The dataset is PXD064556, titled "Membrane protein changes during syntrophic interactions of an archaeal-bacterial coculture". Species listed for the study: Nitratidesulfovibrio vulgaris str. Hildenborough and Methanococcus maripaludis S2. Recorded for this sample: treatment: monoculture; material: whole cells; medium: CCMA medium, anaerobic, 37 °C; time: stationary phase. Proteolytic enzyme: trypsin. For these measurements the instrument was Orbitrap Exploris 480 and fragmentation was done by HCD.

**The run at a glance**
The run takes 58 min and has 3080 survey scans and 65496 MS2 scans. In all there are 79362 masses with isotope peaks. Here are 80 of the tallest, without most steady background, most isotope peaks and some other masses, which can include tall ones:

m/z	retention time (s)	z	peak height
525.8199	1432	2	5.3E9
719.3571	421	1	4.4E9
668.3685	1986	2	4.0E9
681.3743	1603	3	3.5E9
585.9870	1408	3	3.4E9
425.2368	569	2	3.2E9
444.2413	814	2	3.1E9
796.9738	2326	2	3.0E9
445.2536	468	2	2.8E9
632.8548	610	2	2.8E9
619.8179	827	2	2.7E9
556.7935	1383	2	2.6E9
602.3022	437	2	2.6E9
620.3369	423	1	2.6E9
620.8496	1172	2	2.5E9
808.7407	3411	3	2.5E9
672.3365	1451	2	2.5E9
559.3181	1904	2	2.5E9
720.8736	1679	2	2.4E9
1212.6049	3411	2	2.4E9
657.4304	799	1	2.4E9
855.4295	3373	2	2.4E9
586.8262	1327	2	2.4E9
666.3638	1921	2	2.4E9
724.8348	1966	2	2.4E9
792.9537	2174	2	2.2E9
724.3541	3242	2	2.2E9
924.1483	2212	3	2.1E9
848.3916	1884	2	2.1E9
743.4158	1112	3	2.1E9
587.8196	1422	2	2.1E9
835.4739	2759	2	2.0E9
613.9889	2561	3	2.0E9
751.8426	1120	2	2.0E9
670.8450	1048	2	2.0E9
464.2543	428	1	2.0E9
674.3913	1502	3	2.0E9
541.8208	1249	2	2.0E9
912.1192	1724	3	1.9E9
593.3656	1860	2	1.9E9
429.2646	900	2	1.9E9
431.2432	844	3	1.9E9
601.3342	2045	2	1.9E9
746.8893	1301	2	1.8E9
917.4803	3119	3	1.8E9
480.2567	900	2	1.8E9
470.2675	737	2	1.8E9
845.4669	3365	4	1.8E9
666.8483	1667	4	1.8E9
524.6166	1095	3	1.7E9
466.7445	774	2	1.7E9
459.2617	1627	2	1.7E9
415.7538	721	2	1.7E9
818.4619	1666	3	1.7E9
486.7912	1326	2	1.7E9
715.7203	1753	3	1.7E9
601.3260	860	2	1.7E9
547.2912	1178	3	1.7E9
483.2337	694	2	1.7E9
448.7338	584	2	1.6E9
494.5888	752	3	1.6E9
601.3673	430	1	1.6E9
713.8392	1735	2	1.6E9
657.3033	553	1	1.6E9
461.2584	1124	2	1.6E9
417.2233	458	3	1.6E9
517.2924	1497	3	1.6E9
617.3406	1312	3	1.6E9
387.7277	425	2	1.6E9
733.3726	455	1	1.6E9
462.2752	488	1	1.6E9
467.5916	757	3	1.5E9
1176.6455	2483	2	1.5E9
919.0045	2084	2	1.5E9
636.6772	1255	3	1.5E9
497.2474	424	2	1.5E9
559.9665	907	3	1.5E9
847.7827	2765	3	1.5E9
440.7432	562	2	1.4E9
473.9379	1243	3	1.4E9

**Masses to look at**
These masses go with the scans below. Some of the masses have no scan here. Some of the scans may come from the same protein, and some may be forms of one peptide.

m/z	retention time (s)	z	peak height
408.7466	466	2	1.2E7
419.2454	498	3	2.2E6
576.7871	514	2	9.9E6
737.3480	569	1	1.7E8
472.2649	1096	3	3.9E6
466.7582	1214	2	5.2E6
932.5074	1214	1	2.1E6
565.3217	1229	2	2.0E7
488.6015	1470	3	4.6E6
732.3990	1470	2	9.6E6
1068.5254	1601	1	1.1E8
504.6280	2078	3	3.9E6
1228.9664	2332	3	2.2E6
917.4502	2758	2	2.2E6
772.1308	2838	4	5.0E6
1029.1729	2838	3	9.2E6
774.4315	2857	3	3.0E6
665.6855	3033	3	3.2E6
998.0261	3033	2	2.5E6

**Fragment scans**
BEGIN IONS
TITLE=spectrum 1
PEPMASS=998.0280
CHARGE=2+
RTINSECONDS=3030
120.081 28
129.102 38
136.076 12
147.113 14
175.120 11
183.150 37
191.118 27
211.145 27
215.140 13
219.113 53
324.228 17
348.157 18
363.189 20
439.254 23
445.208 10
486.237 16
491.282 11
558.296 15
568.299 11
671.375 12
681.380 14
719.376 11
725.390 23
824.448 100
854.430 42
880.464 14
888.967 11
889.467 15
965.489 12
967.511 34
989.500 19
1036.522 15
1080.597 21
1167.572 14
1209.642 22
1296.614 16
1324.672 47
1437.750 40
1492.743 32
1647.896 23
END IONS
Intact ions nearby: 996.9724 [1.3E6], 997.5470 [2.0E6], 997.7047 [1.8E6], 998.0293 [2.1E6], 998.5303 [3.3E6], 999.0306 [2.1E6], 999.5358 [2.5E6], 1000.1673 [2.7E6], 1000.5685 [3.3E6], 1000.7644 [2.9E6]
What it could be:
- FAEPILDELIESFKSEK (confidence 99%)
Peak identities:
824.45	y14++
219.11	b2
1324.67	y11
854.43	y7
1437.75	y12
129.10	y1-H2O
183.15	int. PI-CO
967.51	y8
120.08	imm. F
211.15	int. PI
191.12	a2
725.39	y6
1647.90	y14
439.25	int. PILD
1209.64	y10
1080.60	y9
363.19	y3
989.50	precursor-NH3++
348.16	b3
324.23	int. PIL
558.30	b5
889.47	y15++ iso1
681.38	int. PILDEL
147.11	y1
880.46	y15-NH3++
671.38	b6
568.30	int. PILDE
888.97	y15++
719.38	y12++
491.28	y4
445.21	b4
Another precursor seems to contribute: QFLDPVEMAMFNADVIR (2+), giving y1 175.12, y8 965.49, y9 1036.52, y10 1167.57, y11 1296.61

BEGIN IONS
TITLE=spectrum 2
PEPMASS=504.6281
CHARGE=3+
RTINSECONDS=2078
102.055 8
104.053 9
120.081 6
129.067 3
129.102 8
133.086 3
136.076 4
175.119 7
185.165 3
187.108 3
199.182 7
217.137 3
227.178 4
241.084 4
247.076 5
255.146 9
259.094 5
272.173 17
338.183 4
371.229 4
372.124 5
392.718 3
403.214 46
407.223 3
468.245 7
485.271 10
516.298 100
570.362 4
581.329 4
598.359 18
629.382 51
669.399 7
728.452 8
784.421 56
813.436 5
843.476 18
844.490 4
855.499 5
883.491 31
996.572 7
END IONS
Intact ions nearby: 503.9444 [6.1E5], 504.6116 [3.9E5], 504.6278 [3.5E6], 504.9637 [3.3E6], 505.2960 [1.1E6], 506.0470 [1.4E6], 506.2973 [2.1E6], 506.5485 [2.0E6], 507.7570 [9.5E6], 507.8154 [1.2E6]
What it could be:
- KIENLADVLIMPR (confidence 99%)
Peak identities:
516.30	y4
784.42	b7
629.38	y5
403.21	y3
883.49	b8
843.48	y7
598.36	b5
272.17	y2
485.27	b4
255.15	y2-NH3
104.05	imm. M
728.45	y6
102.06	imm. E
996.57	b9
199.18	int. LI-CO
175.12	y1
669.40	b6
468.25	b4-NH3
855.50	a8
371.23	b3
581.33	b5-NH3
227.18	int. LI
570.36	a5
392.72	b7++

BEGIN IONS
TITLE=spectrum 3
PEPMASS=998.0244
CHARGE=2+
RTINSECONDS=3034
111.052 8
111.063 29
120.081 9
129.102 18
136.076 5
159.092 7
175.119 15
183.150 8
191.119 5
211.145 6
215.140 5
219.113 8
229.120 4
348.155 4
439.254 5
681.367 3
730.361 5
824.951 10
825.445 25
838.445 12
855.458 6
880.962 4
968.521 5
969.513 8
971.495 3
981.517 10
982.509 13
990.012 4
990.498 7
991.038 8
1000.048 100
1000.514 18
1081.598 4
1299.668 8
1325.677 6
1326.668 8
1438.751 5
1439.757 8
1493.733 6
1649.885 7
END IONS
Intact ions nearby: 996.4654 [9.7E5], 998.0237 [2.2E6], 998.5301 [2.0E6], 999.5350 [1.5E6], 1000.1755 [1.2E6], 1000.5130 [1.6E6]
What it could be:
- FAEPILDELIESFKSEK (confidence 60%)
- none of these (confidence 40%)
Peak identities:
129.10	y1-H2O
120.08	imm. F
219.11	b2
191.12	a2
348.16	b3

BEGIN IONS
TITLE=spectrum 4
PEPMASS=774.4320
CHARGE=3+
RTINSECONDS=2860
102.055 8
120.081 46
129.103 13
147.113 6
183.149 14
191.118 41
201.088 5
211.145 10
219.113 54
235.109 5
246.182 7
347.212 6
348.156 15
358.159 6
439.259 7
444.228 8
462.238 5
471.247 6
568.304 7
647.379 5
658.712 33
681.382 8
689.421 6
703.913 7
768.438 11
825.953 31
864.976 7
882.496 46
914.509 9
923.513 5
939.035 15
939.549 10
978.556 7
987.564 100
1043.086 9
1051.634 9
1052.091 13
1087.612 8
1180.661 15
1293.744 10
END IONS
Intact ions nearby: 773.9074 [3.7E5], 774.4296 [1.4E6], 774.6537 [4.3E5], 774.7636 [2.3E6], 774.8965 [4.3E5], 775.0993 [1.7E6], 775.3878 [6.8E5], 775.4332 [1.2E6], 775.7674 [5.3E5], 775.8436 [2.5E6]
Relative to scan 1, this peptide measures about 326.23 Da heavier. Recurring here: that scan's b2, b3 and y1. Moved by the same mass, divided by the ion's charge: that scan's y3 to 689.42 (y6 here), y7 to 1180.66 (y10 here), y8 to 1293.74 (y11 here), y12++ to 882.50 (y15++ here), y14++ to 987.56 (y17++ here).
What it could be:
- FAEPILDELIESFKSEKVVK (confidence 99%)
Peak identities:
987.56	y17++
219.11	b2
120.08	imm. F
882.50	y15++
191.12	a2
658.71	y17+++
825.95	y14++
939.04	y16++
348.16	b3
1180.66	y10
183.15	int. PI-CO
1052.09	y18++
129.10	y1-H2O
768.44	y13++
1293.74	y11
211.15	int. PI
1043.09	y18-H2O++
1087.61	y19++
681.38	int. PILDEL
102.06	imm. E
246.18	y2
703.91	y12++
439.26	int. PILD
978.56	y17-H2O++
471.25	int. ILDE
147.11	y1
689.42	y6
358.16	int. LDE
201.09	int. AE
647.38	y11++
235.11	int. SF

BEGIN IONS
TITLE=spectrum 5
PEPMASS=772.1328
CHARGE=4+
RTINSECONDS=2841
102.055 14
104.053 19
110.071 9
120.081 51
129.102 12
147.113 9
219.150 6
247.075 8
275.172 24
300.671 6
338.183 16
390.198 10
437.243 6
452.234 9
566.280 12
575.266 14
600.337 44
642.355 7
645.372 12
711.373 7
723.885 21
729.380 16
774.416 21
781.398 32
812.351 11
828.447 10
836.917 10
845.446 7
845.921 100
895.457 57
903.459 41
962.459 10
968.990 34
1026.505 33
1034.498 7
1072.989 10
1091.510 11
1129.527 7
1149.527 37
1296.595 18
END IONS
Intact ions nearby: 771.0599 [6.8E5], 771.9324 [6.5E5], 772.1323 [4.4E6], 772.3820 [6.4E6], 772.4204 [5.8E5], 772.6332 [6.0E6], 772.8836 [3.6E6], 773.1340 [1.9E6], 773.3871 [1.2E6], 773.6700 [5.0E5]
What it could be:
- TVHPPLEEMDFVEDYARDLVEPLNGAK as its M+1 isotope (confidence 90%)
Peak identities:
120.08	imm. F
903.46	b8
1149.53	b10
275.17	y3
774.42	b7
104.05	imm. M
1296.60	b11
338.18	b3
575.27	b10++
102.06	imm. E
645.37	b6
566.28	int. PPLEE
129.10	y1-H2O
1072.99	b18++
836.92	y15-NH3++
110.07	imm. H
147.11	y1
452.23	b8++
247.08	int. MD
1034.50	b9
711.37	y7-NH3
1129.53	b19++
437.24	int. PPLE

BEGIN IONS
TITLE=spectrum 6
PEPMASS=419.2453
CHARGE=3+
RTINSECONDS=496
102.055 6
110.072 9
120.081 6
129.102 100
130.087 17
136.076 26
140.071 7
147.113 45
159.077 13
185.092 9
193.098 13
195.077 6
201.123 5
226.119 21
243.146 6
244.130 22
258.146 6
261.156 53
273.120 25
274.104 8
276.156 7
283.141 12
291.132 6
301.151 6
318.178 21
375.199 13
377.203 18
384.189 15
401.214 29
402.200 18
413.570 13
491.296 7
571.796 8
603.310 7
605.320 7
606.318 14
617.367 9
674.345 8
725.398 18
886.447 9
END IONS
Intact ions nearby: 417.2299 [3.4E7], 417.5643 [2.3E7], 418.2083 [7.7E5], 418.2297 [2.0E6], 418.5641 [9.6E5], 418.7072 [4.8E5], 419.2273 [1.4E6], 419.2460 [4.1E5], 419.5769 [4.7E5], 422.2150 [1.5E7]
What it could be:
- KIKPDFTHAAK (confidence 60%)
- none of these (confidence 40%)
Peak identities:
129.10	y1-H2O
147.11	y1
130.09	y1-NH3
413.57	precursor-NH3+++
110.07	imm. H
886.45	y8
120.08	imm. F
201.12	y2-NH3

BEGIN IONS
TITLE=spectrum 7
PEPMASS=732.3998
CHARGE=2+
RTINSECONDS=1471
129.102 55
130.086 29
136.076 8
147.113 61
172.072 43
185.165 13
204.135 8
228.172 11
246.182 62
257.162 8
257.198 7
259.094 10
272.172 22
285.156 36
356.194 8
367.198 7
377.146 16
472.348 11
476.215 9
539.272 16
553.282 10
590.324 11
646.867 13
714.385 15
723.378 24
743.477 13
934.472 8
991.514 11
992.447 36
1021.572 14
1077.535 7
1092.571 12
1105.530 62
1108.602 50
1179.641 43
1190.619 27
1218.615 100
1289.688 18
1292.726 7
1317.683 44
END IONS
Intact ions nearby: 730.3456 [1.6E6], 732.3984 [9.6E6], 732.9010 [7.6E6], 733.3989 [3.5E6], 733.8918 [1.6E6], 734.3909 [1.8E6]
What it could be:
- GNLASYDRDLIVK (confidence 99%)
Peak identities:
1218.62	b11
1105.53	b10
246.18	y2
147.11	y1
129.10	y1-H2O
1108.60	y9
1317.68	b12
1179.64	y10
172.07	b2
285.16	b3
992.45	b9
130.09	y1-NH3
1190.62	a11
1289.69	a12
1021.57	y8
646.87	y11++
743.48	y6
472.35	y4
590.32	y10++
228.17	y2-H2O
257.16	a3
356.19	b4
136.08	imm. Y
1077.54	a10
1292.73	y11

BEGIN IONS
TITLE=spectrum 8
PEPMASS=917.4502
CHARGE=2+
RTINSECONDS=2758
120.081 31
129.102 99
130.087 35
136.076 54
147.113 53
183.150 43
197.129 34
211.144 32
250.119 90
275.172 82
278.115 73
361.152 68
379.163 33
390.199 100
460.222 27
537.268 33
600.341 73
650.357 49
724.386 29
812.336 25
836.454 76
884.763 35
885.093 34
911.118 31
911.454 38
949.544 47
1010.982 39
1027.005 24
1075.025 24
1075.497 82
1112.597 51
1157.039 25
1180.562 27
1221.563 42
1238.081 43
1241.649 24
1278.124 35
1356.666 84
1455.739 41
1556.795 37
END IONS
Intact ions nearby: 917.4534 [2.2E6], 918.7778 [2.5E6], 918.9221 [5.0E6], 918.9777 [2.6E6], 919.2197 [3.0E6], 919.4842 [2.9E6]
What it could be:
- NYTVDEYISVLNEFK (confidence 99%)
Peak identities:
129.10	y1-H2O
250.12	a2
1356.67	y11
836.45	y7
278.12	b2
361.15	b3-H2O
136.08	imm. Y
147.11	y1
1112.60	y9
650.36	y5
949.54	y8
1455.74	y12
1556.80	y13
130.09	y1-NH3
537.27	y4
379.16	b3
120.08	imm. F
460.22	b4-H2O
1241.65	y10

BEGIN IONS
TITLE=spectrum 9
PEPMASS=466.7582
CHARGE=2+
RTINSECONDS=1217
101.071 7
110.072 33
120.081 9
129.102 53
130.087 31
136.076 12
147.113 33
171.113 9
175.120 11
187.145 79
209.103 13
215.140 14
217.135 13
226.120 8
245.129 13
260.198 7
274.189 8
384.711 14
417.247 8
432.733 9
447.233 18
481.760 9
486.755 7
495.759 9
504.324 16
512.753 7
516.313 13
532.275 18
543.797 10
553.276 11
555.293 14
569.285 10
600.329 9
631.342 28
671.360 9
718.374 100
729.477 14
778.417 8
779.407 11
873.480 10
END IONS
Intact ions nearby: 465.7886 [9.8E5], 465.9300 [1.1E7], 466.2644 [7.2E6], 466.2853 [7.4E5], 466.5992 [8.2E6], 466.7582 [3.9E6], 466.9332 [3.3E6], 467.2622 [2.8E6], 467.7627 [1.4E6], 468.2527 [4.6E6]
What it could be:
- TLSDLEVR (confidence 99%)
Peak identities:
718.37	y6
187.15	a2
631.34	y5
215.14	b2
516.31	y4
175.12	y1
274.19	y2

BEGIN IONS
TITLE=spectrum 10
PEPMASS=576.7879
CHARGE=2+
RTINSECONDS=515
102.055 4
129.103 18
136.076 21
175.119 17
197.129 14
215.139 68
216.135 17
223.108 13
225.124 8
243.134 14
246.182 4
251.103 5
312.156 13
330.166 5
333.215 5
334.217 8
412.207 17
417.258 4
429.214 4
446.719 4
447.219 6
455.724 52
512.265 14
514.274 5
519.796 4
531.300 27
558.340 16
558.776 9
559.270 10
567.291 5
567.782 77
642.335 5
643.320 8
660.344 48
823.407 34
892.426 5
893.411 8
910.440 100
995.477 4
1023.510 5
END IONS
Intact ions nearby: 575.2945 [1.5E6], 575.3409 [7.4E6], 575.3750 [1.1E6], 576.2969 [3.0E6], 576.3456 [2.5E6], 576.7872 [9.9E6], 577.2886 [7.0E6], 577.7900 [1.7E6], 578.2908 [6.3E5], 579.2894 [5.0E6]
What it could be:
- ELSYENNKR (confidence 99%)
Peak identities:
910.44	y7
567.78	precursor-H2O++
215.14	a2
455.72	y7++
660.34	y5
823.41	y6
531.30	y4
136.08	imm. Y
175.12	y1
412.21	y6++
243.13	b2
512.27	y8++
312.16	b3-H2O
223.11	int. SY-CO
225.12	b2-H2O
643.32	y5-NH3
893.41	y7-NH3
251.10	int. SY
642.34	y5-H2O
514.27	y4-NH3
330.17	b3
892.43	y7-H2O
417.26	y3
102.06	a1
446.72	y7-H2O++

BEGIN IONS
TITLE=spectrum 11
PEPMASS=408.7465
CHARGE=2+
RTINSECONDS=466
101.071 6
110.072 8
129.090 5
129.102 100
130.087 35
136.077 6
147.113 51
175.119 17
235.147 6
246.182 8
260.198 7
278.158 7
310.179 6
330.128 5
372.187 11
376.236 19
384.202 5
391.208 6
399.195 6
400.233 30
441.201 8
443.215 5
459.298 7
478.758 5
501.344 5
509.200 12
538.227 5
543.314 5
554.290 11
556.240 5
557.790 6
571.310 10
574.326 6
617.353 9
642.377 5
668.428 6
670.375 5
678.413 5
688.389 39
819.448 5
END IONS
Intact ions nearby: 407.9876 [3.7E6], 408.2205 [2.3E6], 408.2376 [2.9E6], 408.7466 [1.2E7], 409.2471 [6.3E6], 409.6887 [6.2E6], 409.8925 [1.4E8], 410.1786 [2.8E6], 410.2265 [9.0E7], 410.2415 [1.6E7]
What it could be:
- KAEELVK (confidence 95%)
Peak identities:
129.10	y1-H2O
147.11	y1
688.39	y6
130.09	y1-NH3
400.23	precursor-NH3++
571.31	b5
617.35	y5
246.18	y2
441.20	b4-NH3
330.13	int. AEE
543.31	a5
443.22	int. AEEL
670.38	b6

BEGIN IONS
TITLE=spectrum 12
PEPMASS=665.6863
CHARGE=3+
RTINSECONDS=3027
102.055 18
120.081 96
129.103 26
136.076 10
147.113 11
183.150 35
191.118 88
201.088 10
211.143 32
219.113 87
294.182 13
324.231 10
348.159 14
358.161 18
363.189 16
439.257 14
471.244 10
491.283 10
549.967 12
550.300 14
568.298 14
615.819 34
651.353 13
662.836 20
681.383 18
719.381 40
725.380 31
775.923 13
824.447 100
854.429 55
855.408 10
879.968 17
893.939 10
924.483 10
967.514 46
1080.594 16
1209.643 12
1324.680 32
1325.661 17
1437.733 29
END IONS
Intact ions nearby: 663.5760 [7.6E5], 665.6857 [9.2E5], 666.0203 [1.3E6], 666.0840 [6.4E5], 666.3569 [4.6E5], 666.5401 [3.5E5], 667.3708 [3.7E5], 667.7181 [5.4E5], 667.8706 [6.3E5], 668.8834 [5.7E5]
The same neutral mass as scan 1, in a different charge state and at about the same time. Shared peaks include scan 1's y7, y8, y9, y10, y11, y12, y12++ and y14++.
What it could be:
- FAEPILDELIESFKSEK (confidence 99%)
Peak identities:
824.45	y14++
120.08	imm. F
191.12	a2
219.11	b2
854.43	y7
967.51	y8
719.38	y12++
183.15	int. PI-CO
1324.68	y11
211.14	int. PI
725.38	y6
1437.73	y12
129.10	y1-H2O
662.84	y11++
681.38	int. PILDEL
102.06	imm. E
358.16	int. LDE
879.97	y15-H2O++
363.19	y3
1080.59	y9
568.30	int. PILDE
348.16	b3
550.30	y14+++ iso1
439.26	int. PILD
775.92	y13++
1209.64	y10
549.97	y14+++
147.11	y1
324.23	int. PIL
471.24	int. ILDE
201.09	int. AE
491.28	y4
924.48	y16++

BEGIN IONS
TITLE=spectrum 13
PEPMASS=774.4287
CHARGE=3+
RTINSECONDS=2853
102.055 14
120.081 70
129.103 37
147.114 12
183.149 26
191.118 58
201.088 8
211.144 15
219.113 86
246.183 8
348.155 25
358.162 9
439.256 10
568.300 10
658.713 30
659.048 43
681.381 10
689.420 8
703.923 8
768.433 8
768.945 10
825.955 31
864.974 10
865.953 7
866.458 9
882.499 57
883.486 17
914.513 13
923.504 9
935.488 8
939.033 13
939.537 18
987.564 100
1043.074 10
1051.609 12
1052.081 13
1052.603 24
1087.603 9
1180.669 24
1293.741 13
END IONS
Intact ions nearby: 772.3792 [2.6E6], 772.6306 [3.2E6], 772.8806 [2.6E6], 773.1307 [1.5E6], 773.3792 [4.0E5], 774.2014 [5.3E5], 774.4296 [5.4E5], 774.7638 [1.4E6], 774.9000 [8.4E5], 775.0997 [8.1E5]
Same precursor as scan 4 and at about the same time. Shared peaks include scan 4's y13++, y14++, y15++, y16++, y17++, y17+++, y18++ and y19++.
What it could be:
- FAEPILDELIESFKSEKVVK (confidence 99%)
Peak identities:
987.56	y17++
219.11	b2
120.08	imm. F
191.12	a2
882.50	y15++
659.05	y17+++ iso1
129.10	y1-H2O
825.96	y14++
658.71	y17+++
183.15	int. PI-CO
348.16	b3
1180.67	y10
939.54	y16++ iso1
211.14	int. PI
102.06	imm. E
1293.74	y11
939.03	y16++
1052.08	y18++
1051.61	y9
147.11	y1
1043.07	y18-H2O++
681.38	int. PILDEL
439.26	int. PILD
568.30	int. PILDE
358.16	int. LDE
1087.60	y19++
246.18	y2
703.92	y12++
768.43	y13++
689.42	y6
201.09	int. AE

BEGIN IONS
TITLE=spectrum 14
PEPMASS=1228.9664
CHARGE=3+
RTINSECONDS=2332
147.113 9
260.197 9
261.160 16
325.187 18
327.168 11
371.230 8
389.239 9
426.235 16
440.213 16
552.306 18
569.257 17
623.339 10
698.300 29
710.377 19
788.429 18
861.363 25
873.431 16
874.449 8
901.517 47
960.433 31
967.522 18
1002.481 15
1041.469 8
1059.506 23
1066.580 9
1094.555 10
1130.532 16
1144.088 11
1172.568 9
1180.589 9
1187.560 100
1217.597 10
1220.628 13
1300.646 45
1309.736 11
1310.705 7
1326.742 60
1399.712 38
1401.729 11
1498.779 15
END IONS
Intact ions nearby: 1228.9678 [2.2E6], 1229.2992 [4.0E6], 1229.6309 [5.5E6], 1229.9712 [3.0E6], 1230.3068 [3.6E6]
What it could be:
- IFVGNKELPTQVPVQDEEYVVIGQEYSAYEIK (confidence 99%)
Peak identities:
1187.56	y10
1326.74	b12
901.52	b8
1300.65	y11
1399.71	y12
698.30	int. PVQDEE
710.38	y6
325.19	int. QVP
552.31	y4
788.43	b7
569.26	int. PVQDE
426.24	int. PTQV
1130.53	y9
873.43	y7
261.16	b2
440.21	int. PVQD
1002.48	y8
1498.78	y13
327.17	int. PTQ
623.34	y5
389.24	y3
260.20	y2
147.11	y1
371.23	y3-H2O

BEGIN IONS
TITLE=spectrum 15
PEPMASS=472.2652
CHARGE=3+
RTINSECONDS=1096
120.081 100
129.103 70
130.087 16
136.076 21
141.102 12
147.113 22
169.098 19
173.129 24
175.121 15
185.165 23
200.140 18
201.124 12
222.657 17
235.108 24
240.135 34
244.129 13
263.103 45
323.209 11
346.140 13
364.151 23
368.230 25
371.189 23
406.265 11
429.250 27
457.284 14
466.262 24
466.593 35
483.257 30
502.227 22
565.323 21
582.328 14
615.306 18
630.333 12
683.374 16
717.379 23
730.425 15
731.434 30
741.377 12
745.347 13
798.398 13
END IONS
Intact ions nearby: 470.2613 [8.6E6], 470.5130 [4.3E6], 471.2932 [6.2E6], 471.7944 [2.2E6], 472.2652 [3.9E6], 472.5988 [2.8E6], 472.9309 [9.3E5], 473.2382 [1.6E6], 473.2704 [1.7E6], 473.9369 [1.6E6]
What it could be:
- ERSEILNELRR (confidence 99%)
Peak identities:
466.59	precursor-NH3+++
429.25	y10+++
466.26	precursor-H2O+++
502.23	b4
565.32	y9++
615.31	b5
222.66	y3++
175.12	y1
457.28	y7++

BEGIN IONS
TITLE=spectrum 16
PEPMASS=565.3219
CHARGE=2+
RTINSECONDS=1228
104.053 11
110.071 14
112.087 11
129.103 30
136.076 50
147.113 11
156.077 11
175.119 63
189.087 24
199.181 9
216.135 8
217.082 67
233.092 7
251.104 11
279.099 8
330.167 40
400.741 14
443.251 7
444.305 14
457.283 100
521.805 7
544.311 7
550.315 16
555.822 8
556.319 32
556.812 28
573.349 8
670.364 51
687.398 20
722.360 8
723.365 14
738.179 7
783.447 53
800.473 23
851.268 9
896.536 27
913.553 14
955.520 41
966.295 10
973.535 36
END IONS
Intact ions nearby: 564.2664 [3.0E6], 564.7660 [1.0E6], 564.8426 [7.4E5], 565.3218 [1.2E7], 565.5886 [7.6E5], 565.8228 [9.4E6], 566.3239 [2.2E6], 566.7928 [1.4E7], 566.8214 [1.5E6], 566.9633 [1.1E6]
Compared with scan 15, the neutral mass is about 285.14 Da lighter. The peaks in common include that scan's y1 and y7++. Moved by the same mass: scan 15's b4 to 217.08 (b2 here), b5 to 330.17 (b3 here).
What it could be:
- SEILNELRR (confidence 99%)
Peak identities:
457.28	y7++
217.08	b2
175.12	y1
783.45	y6-NH3
670.36	y5-NH3
955.52	b8
330.17	b3
556.32	precursor-H2O++
556.81	precursor-NH3++
896.54	y7-NH3
189.09	a2
800.47	y6
687.40	y5
913.55	y7
444.31	y3
400.74	y6++
112.09	imm. R-NH3
573.35	y4
443.25	b4
521.81	y8++

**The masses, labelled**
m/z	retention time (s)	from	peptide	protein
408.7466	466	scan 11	KAEELVK	tRNA-t(6)A37 methylthiotransferase (Q6M059)
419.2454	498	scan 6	KIKPDFTHAAK (uncertain)	tRNA-t(6)A37 methylthiotransferase (Q6M059), if the peptide is right
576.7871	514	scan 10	ELSYENNKR	tRNA-t(6)A37 methylthiotransferase (Q6M059)
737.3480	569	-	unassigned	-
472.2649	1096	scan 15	ERSEILNELRR	tRNA-t(6)A37 methylthiotransferase (Q6M059)
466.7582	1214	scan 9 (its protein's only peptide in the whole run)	TLSDLEVR	Conserved hypothetical archaeal protein (Q6LZU6) (rests on one peptide)
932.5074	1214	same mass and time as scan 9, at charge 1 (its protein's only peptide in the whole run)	TLSDLEVR	Conserved hypothetical archaeal protein (Q6LZU6) (rests on one peptide)
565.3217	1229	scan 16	SEILNELRR	tRNA-t(6)A37 methylthiotransferase (Q6M059)
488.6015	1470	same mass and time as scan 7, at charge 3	GNLASYDRDLIVK	tRNA-t(6)A37 methylthiotransferase (Q6M059)
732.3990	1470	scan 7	GNLASYDRDLIVK	tRNA-t(6)A37 methylthiotransferase (Q6M059)
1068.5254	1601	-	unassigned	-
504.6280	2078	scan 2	KIENLADVLIMPR	tRNA-t(6)A37 methylthiotransferase (Q6M059)
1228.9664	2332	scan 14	IFVGNKELPTQVPVQDEEYVVIGQEYSAYEIK	Conserved hypothetical Archael protein (Q6LX20)
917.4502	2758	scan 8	NYTVDEYISVLNEFK	tRNA-t(6)A37 methylthiotransferase (Q6M059)
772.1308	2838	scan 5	TVHPPLEEMDFVEDYARDLVEPLNGAK as its M+1 isotope	mcrG
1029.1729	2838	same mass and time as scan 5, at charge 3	TVHPPLEEMDFVEDYARDLVEPLNGAK as its M+1 isotope	mcrG
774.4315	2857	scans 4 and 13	FAEPILDELIESFKSEKVVK	tRNA-t(6)A37 methylthiotransferase (Q6M059)
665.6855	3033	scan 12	FAEPILDELIESFKSEK	tRNA-t(6)A37 methylthiotransferase (Q6M059)
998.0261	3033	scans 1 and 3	FAEPILDELIESFKSEK	tRNA-t(6)A37 methylthiotransferase (Q6M059)

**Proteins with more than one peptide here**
- Scans 1, 2, 4, 7, 8, 10, 11, 12, 13, 15 and 16: 9 peptides of tRNA-t(6)A37 methylthiotransferase (MMP0412, Q6M059). These scans cover residues 84-96, 166-185, 234-253, 273-287 and 352-371 of its 425 residues. Scans 3 and 6 may belong here too.